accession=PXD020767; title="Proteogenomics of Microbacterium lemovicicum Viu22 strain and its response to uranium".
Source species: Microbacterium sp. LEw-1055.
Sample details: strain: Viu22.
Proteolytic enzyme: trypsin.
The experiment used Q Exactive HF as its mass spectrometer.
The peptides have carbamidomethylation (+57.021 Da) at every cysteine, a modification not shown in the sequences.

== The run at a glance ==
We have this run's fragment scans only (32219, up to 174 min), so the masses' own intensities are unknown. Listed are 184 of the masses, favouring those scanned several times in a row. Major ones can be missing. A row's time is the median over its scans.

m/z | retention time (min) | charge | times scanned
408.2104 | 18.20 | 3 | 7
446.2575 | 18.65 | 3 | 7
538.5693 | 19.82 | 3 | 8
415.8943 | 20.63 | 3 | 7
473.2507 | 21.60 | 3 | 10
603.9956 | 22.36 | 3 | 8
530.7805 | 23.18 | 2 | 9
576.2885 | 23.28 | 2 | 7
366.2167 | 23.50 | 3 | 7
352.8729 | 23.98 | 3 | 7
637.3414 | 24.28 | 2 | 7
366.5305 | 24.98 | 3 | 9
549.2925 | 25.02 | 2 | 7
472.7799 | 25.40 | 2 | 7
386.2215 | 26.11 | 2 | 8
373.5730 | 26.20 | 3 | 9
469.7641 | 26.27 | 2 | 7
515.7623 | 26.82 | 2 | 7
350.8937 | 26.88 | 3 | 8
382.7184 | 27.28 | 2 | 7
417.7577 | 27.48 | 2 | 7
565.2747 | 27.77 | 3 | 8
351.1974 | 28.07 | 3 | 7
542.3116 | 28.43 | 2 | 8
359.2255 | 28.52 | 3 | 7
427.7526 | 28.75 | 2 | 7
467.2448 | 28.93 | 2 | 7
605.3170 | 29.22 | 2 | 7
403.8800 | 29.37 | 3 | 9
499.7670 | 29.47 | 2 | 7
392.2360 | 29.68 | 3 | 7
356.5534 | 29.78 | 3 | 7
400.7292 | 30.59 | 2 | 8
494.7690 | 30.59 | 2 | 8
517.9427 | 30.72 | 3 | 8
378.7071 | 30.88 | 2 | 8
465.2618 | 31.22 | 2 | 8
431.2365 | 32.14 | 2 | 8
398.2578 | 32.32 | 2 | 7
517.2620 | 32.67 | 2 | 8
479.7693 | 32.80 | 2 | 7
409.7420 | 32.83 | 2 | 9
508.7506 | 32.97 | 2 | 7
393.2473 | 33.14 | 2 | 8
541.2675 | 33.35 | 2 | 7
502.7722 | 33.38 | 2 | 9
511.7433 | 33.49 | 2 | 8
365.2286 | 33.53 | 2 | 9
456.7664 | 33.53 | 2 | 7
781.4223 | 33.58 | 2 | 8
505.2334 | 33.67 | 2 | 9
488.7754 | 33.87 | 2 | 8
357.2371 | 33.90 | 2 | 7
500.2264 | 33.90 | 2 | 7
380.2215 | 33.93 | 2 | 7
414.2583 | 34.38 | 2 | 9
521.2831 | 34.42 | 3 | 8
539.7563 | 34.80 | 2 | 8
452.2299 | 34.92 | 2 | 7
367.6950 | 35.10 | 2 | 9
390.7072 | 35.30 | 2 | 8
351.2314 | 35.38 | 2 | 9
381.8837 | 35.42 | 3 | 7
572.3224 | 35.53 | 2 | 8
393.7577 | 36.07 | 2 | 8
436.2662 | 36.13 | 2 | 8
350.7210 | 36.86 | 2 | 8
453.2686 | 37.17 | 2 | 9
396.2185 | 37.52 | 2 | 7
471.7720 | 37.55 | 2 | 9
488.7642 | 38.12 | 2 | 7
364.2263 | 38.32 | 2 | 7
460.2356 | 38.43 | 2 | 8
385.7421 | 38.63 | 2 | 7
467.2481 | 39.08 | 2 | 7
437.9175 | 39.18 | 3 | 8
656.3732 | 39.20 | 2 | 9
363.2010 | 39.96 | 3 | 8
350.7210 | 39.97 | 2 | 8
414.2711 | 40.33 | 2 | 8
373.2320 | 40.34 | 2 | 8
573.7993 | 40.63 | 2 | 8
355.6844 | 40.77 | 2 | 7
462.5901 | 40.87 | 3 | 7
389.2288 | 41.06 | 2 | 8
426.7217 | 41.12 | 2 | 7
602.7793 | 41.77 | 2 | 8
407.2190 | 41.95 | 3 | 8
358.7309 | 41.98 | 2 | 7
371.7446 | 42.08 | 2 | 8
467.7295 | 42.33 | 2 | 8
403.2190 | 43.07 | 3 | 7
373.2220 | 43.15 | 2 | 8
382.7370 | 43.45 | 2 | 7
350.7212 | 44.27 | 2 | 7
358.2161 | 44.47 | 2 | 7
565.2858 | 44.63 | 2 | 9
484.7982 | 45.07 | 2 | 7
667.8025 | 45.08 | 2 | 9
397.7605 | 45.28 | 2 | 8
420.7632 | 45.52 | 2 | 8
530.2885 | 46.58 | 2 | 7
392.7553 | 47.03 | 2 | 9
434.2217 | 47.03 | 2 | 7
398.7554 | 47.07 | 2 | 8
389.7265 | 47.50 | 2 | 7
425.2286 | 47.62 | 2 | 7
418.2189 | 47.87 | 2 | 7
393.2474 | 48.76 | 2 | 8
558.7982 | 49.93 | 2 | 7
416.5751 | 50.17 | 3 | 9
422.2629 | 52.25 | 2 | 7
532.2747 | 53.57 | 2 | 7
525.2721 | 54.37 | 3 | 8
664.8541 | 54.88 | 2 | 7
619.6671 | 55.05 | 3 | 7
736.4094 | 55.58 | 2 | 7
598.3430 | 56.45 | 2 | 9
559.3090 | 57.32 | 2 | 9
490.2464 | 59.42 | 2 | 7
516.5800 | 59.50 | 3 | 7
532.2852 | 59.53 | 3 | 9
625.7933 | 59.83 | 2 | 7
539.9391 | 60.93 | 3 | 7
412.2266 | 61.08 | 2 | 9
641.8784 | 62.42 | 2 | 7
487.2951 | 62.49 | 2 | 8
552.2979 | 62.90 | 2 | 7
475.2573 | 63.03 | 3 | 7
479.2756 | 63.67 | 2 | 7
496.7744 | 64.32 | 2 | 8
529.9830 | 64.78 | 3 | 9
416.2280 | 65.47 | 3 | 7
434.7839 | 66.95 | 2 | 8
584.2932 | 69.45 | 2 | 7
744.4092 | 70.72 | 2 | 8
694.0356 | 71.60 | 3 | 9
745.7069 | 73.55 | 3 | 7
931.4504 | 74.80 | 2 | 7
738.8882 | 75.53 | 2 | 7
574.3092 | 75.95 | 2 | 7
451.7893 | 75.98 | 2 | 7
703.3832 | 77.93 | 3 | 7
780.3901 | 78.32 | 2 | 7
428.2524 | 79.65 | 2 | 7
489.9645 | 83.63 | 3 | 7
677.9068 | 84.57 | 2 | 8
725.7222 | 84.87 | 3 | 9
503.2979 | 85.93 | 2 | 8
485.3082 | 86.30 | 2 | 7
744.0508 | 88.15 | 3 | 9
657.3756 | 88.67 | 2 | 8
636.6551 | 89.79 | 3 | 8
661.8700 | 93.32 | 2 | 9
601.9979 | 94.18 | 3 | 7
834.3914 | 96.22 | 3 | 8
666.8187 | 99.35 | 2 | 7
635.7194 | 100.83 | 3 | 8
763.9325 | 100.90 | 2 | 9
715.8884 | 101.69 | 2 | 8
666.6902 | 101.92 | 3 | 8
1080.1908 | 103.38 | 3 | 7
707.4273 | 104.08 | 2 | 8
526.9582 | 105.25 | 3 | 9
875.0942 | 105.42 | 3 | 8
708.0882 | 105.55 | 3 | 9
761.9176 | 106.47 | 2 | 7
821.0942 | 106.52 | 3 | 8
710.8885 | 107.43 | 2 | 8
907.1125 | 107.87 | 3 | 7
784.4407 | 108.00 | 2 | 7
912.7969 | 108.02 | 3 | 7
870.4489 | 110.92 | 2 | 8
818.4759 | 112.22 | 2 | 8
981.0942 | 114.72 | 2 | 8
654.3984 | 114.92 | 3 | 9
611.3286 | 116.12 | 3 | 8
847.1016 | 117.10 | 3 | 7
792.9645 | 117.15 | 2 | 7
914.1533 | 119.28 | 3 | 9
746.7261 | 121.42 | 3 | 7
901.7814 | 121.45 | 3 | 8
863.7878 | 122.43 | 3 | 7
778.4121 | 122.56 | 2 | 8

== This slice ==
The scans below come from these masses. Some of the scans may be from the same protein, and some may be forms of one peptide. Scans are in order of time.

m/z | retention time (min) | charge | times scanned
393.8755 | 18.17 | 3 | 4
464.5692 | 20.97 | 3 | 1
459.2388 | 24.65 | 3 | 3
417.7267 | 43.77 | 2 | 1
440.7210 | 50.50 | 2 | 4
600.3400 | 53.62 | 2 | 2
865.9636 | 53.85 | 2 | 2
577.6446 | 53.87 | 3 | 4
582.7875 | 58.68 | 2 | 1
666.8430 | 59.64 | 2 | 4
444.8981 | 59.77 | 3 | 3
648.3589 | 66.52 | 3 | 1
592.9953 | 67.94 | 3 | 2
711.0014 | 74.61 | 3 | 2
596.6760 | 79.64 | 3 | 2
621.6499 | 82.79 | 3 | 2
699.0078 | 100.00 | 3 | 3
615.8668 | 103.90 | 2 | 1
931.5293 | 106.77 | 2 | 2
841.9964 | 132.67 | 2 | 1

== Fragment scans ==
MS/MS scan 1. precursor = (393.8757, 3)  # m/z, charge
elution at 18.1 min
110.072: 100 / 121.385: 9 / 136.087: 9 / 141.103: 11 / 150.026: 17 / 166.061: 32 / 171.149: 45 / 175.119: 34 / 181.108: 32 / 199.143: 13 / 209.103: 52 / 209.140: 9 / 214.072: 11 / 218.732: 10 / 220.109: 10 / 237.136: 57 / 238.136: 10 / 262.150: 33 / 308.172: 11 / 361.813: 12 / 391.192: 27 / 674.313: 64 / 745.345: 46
Labelled peaks:
175.12  y1
262.15  y2
391.19  y3
674.31  y6
745.35  y7
199.14  b2
171.15  a2
181.11  internal-HA-CO
209.10  internal-HA
209.14  internal-VH-CO
237.14  internal-VH
308.17  internal-VHA
110.07  immonium H
Rank 1: VVVHAPADESR, high, 99%

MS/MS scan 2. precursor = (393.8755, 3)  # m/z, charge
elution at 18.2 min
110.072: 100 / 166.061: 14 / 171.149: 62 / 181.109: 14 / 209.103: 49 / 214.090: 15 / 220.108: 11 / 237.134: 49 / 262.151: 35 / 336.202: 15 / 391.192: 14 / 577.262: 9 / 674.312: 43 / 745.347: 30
Same precursor as scan 1 and at about the same time. Recurring here: scan 1's y2, y3, y6 and y7.
Labelled peaks:
262.15  y2
391.19  y3
577.26  y5
674.31  y6
745.35  y7
171.15  a2
181.11  internal-HA-CO
209.10  internal-HA
237.13  internal-VH
336.20  internal-VVH
110.07  immonium H
Rank 1: VVVHAPADESR, high, 99%

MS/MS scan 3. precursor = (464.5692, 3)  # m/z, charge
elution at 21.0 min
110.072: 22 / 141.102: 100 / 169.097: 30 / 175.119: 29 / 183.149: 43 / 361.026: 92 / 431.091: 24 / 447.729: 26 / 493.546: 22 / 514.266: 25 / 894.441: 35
Labelled peaks:
175.12  y1
514.27  y4
894.44  y8
447.73  y8^2+
169.10  b2
141.10  a2
110.07  immonium H
Rank 1: APLTDPGPEHTTR, fairly high, 90%

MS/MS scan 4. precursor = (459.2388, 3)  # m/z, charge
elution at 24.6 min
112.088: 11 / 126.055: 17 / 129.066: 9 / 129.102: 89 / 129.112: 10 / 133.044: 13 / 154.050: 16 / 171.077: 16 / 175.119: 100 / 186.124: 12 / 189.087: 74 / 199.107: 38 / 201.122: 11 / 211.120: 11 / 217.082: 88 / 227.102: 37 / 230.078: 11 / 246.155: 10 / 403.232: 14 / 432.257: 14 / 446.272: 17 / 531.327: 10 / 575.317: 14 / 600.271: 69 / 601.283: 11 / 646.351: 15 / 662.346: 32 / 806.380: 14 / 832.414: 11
Labelled peaks:
175.12  y1
403.23  y3
531.33  y4
646.35  y5
806.38  y6
112.09  immonium R-NH3
129.11  immonium R
133.04  immonium C(cam)
Rank 1: KLDNVCDKLDR, high, 98%
Apparently also in the isolation window: AREQDLSETVAR, charge 3, m/z 458.90; its peaks: y2 246.16, y4 446.27, y5 575.32, b5 600.27, y6 662.35

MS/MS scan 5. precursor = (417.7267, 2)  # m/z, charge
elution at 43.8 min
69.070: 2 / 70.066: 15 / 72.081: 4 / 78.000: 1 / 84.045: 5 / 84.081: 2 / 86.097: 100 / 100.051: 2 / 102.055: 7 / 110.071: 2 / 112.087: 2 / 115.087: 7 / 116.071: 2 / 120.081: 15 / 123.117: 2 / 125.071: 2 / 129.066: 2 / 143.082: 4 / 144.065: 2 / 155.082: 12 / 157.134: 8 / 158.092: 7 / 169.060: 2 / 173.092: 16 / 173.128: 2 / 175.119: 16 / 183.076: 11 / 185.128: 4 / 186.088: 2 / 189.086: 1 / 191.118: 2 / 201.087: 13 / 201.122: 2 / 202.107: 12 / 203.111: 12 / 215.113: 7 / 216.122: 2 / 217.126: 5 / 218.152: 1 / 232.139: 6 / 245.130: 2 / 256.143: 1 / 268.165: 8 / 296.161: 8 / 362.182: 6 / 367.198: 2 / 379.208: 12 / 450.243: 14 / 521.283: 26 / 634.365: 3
Labelled peaks:
175.12  y1
232.14  y2
379.21  y3
450.24  y4
521.28  y5
634.37  y6
201.09  b2
158.09  y1-NH3
215.11  y2-NH3
362.18  y3-NH3
183.08  b2-H2O
296.16  b3-H2O
367.20  b4-H2O
102.06  a1
173.09  a2
115.09  internal-AA-CO
143.08  internal-AA
157.13  internal-AI-CO
185.13  internal-AI
84.05  immonium E-H2O
86.10  immonium L/I
112.09  immonium R-NH3
120.08  immonium F
Rank 1: EAIAAFGR, high, 99%

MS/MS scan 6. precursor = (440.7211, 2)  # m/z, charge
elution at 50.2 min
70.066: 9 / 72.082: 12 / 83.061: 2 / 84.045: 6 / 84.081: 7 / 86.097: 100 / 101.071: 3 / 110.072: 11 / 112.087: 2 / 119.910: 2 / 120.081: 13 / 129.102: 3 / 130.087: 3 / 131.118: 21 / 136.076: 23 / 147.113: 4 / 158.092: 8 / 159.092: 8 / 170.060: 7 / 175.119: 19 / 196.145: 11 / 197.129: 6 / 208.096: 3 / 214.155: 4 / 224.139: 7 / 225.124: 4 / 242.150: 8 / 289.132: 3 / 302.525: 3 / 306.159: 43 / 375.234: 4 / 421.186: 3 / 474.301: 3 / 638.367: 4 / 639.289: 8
Labelled peaks:
175.12  y1
306.16  y2
421.19  y3
639.29  y5
242.15  b2
158.09  y1-NH3
289.13  y2-NH3
224.14  b2-H2O
225.12  b2-NH3
214.16  a2
84.05  immonium Q-NH3
86.10  immonium L/I
101.07  immonium Q
112.09  immonium R-NH3
120.08  immonium F
Rank 1: LQAFDMR, fairly high, 95%
From: a variant or close relative of D-3-phosphoglycerate dehydrogenase (NS220_18515, A0A147EN94, Microbacterium testaceum)

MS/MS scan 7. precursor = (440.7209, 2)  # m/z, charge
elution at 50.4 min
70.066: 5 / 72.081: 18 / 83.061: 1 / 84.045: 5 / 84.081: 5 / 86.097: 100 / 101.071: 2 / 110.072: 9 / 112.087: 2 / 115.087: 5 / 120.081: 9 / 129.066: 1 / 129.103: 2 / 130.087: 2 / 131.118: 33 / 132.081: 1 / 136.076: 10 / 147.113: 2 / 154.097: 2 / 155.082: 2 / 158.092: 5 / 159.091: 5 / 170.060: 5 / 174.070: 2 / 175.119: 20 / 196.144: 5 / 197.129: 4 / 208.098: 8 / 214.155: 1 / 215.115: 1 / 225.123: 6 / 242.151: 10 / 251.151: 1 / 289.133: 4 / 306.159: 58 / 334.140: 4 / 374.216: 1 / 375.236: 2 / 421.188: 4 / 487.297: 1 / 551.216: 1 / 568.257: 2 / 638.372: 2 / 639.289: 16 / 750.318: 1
The same precursor as scan 6 and at about the same time. The peaks in common include that scan's b2, y1, y2, y3 and y5.
Labelled peaks:
175.12  y1
306.16  y2
421.19  y3
568.26  y4
639.29  y5
242.15  b2
158.09  y1-NH3
289.13  y2-NH3
750.32  y6-NH3
225.12  b2-NH3
214.16  a2
334.14  internal-AFD
84.05  immonium Q-NH3
86.10  immonium L/I
101.07  immonium Q
112.09  immonium R-NH3
120.08  immonium F
Rank 1: LQAFDMR, high, 99%
From: a variant or close relative of D-3-phosphoglycerate dehydrogenase (NS220_18515, A0A147EN94, Microbacterium testaceum)

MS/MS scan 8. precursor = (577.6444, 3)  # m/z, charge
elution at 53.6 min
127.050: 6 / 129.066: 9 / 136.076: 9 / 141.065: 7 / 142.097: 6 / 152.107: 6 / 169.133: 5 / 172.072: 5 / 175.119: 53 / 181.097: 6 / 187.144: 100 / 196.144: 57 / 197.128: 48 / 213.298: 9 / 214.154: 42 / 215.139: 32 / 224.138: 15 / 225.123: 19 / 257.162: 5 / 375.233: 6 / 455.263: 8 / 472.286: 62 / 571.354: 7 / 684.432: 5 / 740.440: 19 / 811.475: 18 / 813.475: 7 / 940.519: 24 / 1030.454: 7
Labelled peaks:
175.12  y1
375.23  y3
472.29  y4
571.35  y5
684.43  y6
813.48  y7
257.16  y2-NH3
455.26  y4-NH3
224.14  b2-H2O
225.12  b2-NH3
1030.45  b9-NH3
214.15  a2
169.13  internal-VP-CO
172.07  internal-GN
197.13  internal-VP
136.08  immonium Y
Rank 1: QLGNYGREEIVPTVR, fairly high, 90%

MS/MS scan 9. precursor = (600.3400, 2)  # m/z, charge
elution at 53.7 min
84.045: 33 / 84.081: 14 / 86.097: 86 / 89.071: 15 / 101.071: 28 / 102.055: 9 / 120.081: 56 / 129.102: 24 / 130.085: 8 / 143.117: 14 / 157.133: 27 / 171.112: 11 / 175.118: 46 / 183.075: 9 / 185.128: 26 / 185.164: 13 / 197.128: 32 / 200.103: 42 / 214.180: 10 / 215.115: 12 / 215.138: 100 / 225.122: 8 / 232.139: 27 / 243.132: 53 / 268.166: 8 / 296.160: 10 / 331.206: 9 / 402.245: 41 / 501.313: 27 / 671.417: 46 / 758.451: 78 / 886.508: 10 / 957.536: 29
Labelled peaks:
175.12  y1
232.14  y2
331.21  y3
402.25  y4
501.31  y5
671.42  y7
758.45  y8
886.51  y9
957.54  y10
243.13  b2
215.12  y2-NH3
225.12  b2-H2O
296.16  b3-H2O
102.06  a1
215.14  a2
143.12  internal-GL-CO
157.13  internal-LA-CO
171.11  internal-GL
185.13  internal-LA
200.10  internal-AQ
84.05  immonium E-H2O
86.10  immonium L/I
101.07  immonium Q
Rank 1: ELAQSGLVAVGR, high, 99%

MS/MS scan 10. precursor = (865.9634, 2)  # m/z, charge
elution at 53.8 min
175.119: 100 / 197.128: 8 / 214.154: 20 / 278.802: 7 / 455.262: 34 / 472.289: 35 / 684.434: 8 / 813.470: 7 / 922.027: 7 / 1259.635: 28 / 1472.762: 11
Same neutral mass as scan 8, at another charge and at about the same time. Shared peaks include scan 8's y1, y4, y6 and y7.
Labelled peaks:
175.12  y1
472.29  y4
684.43  y6
813.47  y7
1259.64  b11
455.26  y4-NH3
1472.76  y13-NH3
214.15  a2
197.13  internal-VP
Rank 1: QLGNYGREEIVPTVR, fairly high, 90%

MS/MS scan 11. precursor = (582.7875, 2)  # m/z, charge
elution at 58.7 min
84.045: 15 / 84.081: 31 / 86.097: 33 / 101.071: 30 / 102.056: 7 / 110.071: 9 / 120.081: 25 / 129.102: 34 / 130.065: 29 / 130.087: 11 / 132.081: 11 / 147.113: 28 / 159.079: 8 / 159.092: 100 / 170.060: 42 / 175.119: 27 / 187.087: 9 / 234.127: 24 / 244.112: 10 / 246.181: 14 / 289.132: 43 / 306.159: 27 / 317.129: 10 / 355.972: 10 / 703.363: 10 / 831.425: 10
Labelled peaks:
147.11  y1
246.18  y2
703.36  y6
831.43  y7
129.10  y1-H2O
130.09  y1-NH3
306.16  a2
84.05  immonium E-H2O
84.08  immonium K-NH3
101.07  immonium Q
102.06  immonium E
120.08  immonium F
159.09  immonium W
Rank 1: WFQDNVEVK, high, 99%

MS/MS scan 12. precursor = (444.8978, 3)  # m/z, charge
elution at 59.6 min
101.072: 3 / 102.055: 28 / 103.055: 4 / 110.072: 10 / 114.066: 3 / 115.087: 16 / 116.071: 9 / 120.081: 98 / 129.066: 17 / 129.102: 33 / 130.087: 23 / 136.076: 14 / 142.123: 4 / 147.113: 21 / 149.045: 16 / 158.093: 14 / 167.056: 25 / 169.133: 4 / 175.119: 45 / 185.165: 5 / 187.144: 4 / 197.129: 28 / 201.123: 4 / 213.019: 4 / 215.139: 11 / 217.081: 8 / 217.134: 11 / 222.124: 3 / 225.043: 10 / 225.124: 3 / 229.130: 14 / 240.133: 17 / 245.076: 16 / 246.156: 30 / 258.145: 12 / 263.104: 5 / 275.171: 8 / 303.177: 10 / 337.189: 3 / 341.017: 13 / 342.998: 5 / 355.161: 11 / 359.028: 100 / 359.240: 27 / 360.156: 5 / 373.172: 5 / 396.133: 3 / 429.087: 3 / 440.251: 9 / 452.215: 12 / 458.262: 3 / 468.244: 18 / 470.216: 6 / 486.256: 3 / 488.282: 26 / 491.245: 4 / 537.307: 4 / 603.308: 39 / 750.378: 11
Labelled peaks:
175.12  y1
246.16  y2
359.24  y3
488.28  y4
603.31  y5
750.38  y6
258.15  b2
373.17  b3
486.26  b4
158.09  y1-NH3
229.13  y2-NH3
240.13  b2-H2O
355.16  b3-H2O
468.24  b4-H2O
102.06  a1
458.26  a4
217.08  internal-DE-CO
245.08  internal-DE
263.10  internal-FD
360.16  internal-PFD
120.08  immonium F
Rank 1: EKDIPFDELAR, high, 99%

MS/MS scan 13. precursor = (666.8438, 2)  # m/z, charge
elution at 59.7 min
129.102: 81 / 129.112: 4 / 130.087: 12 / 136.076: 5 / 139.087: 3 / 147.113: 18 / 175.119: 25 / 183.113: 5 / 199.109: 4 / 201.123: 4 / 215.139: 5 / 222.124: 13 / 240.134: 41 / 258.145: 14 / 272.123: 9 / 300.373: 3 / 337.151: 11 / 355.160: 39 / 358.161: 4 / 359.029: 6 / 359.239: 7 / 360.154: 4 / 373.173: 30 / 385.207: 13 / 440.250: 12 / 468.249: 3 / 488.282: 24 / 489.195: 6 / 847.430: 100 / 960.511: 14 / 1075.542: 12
The same neutral mass as scan 12, in a different charge state and at about the same time. Shared peaks include that scan's b2, b3, y1, y3 and y4.
Labelled peaks:
175.12  y1
359.24  y3
488.28  y4
847.43  y7
960.51  y8
1075.54  y9
258.15  b2
373.17  b3
240.13  b2-H2O
355.16  b3-H2O
468.25  b4-H2O
358.16  internal-DEL
360.15  internal-PFD
489.20  internal-PFDE
129.11  immonium R
Rank 1: EKDIPFDELAR, high, 99%

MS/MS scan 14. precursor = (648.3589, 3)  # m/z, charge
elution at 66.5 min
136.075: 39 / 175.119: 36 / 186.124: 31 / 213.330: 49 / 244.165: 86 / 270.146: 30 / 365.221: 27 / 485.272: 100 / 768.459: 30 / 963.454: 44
Labelled peaks:
244.17  y2
485.27  y5
963.45  y10
186.12  b2
768.46  b8
270.15  internal-PAT
136.08  immonium Y
Rank 1: GKPATLVTVLGGNYSPGSPK, fairly high, 90%

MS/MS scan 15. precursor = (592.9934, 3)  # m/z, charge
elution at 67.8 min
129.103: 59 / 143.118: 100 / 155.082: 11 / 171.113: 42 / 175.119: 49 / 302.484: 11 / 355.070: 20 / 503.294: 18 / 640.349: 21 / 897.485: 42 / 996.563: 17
Labelled peaks:
175.12  y1
503.29  y5
640.35  y6
897.49  y9
996.56  y10
171.11  b2
143.12  a2
155.08  internal-PG
Rank 1: GIAPGNGTLVSAVHTAVGR, fairly high, 90%
From: Haloacid dehalogenase (MTE01_33100, A0A4Y3QQ12, Microbacterium testaceum)

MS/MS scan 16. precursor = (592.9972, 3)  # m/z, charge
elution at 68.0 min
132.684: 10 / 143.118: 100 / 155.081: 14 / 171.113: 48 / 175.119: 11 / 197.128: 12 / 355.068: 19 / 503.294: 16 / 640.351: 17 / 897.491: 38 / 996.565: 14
The same precursor as scan 15 and at about the same time. Recurring here: that scan's b2, y1, y5, y6, y9 and y10.
Labelled peaks:
175.12  y1
503.29  y5
640.35  y6
897.49  y9
996.57  y10
171.11  b2
143.12  a2
155.08  internal-PG
Rank 1: GIAPGNGTLVSAVHTAVGR, fairly high, 90%
From: Haloacid dehalogenase (MTE01_33100, A0A4Y3QQ12, Microbacterium testaceum)

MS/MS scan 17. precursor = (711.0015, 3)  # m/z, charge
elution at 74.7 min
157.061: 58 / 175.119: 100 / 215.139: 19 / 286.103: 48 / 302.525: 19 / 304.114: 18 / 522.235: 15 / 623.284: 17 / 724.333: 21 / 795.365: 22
Labelled peaks:
175.12  y1
522.24  y4
623.28  y5
724.33  y6
795.37  y7
Rank 1: YKGLGEMDAEQLATTTMDR with an M+1 precursor, fairly high, 90%

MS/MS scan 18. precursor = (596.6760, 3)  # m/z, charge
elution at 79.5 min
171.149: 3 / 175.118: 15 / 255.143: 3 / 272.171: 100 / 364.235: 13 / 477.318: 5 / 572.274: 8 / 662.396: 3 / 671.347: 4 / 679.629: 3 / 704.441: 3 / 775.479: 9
Labelled peaks:
175.12  y1
272.17  y2
572.27  y5
671.35  y6
364.24  b3
477.32  b4
704.44  b6
775.48  b7
255.14  y2-NH3
Rank 1: IIHLINAVGSVVNADPR, high, 99%

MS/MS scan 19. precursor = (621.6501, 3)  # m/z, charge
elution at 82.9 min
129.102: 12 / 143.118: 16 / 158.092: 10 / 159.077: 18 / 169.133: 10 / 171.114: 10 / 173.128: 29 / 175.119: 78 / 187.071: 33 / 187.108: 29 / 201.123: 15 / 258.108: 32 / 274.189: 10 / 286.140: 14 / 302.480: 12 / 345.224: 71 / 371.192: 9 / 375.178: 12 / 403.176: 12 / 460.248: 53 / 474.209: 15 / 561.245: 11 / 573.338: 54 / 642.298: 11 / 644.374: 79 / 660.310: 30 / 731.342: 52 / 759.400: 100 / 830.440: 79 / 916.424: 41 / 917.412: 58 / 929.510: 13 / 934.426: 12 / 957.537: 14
Labelled peaks:
175.12  y1
274.19  y2
345.22  y3
460.25  y4
573.34  y5
644.37  y6
759.40  y7
830.44  y8
929.51  y9
934.43  b10
158.09  y1-NH3
371.19  y7-H2O^2+
403.18  b4-NH3
474.21  b5-NH3
561.25  b6-NH3
660.31  b7-NH3
731.34  b8-NH3
916.42  b10-H2O
917.41  b10-NH3
143.12  internal-VA-CO
159.08  internal-AS
171.11  internal-VA
187.07  internal-AD
187.11  internal-SV
258.11  internal-AAD
286.14  internal-ADV
Rank 1: QPGHASVAADVADALDAVR, high, 99%

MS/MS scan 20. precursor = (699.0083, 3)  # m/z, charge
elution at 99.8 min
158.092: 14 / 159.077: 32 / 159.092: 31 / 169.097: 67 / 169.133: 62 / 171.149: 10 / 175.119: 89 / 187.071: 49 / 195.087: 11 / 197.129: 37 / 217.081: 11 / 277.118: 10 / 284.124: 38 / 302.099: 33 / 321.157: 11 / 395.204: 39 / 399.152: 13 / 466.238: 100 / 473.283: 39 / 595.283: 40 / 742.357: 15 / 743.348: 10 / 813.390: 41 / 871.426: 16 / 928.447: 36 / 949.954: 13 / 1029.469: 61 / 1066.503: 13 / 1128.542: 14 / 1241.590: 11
Labelled peaks:
175.12  y1
395.20  y3
466.24  y4
595.28  y5
742.36  y6
813.39  y7
1029.47  y9
1128.54  y10
949.95  y17^2+
197.13  b2
158.09  y1-NH3
321.16  y2-NH3
169.13  a2
159.08  internal-AD-CO
169.10  internal-PA
187.07  internal-AD
217.08  internal-SE
277.12  internal-FE
284.12  internal-PAD
302.10  internal-ADD
399.15  internal-PADD
Rank 1: VPADDAERLVSEAFEAGYR, high, 99%

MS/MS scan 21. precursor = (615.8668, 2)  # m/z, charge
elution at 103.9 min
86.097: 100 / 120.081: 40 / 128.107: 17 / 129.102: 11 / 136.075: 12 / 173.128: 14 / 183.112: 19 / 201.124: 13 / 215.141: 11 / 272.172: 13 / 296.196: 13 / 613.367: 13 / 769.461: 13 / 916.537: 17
Labelled peaks:
272.17  y2
613.37  y5
769.46  y7
201.12  b2
183.11  b2-H2O
296.20  b3-H2O
173.13  a2
215.14  internal-TL
86.10  immonium L/I
120.08  immonium F
Rank 1: VTLFGVEIVPR with an M+1 precursor, high, 99%

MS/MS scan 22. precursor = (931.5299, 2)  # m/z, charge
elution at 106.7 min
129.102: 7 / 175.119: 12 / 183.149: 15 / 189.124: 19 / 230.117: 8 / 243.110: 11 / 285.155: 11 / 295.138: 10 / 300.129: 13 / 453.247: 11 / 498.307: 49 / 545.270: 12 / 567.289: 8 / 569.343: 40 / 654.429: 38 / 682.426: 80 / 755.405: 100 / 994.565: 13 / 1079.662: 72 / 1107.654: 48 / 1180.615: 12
Labelled peaks:
189.12  y2
545.27  y8
755.41  y10
498.31  b4
569.34  b5
682.43  b6
994.57  b10
1107.65  b11
285.16  y4-H2O
654.43  a6
1079.66  a11
243.11  internal-GGGA
453.25  internal-PLGGGA
Rank 1: RLLDAIPGASIPLGGGAGGGL, fairly high, 90%

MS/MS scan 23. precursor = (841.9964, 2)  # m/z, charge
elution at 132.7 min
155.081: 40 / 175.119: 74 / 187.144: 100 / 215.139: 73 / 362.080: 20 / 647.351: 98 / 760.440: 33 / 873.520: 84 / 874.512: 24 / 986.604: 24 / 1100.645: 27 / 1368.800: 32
Labelled peaks:
175.12  y1
647.35  y5
760.44  y6
873.52  y7
986.60  y8
1100.65  y9
215.14  b2
187.14  a2
155.08  internal-PG
Rank 1: TLTPGLNLLIPFIDR, high, 99%

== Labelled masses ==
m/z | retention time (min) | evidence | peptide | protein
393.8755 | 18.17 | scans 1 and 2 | VVVHAPADESR | -
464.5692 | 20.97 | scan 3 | APLTDPGPEHTTR | -
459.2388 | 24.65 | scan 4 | KLDNVCDKLDR | -
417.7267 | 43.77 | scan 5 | EAIAAFGR | -
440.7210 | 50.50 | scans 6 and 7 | LQAFDMR | a variant or close relative of D-3-phosphoglycerate dehydrogenase (A0A147EN94)
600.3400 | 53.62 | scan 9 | ELAQSGLVAVGR | -
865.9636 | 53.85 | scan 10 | QLGNYGREEIVPTVR | -
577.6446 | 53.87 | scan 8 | QLGNYGREEIVPTVR | -
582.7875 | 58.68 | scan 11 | WFQDNVEVK | -
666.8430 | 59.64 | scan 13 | EKDIPFDELAR | -
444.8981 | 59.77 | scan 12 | EKDIPFDELAR | -
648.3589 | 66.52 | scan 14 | GKPATLVTVLGGNYSPGSPK | -
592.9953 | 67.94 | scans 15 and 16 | GIAPGNGTLVSAVHTAVGR | Haloacid dehalogenase (A0A4Y3QQ12)
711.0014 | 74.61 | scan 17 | YKGLGEMDAEQLATTTMDR with an M+1 precursor | -
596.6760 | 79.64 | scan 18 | IIHLINAVGSVVNADPR | -
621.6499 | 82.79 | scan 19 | QPGHASVAADVADALDAVR | -
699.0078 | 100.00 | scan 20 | VPADDAERLVSEAFEAGYR | -
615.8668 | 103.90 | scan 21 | VTLFGVEIVPR with an M+1 precursor | -
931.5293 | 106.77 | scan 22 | RLLDAIPGASIPLGGGAGGGL | -
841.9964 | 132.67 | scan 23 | TLTPGLNLLIPFIDR | -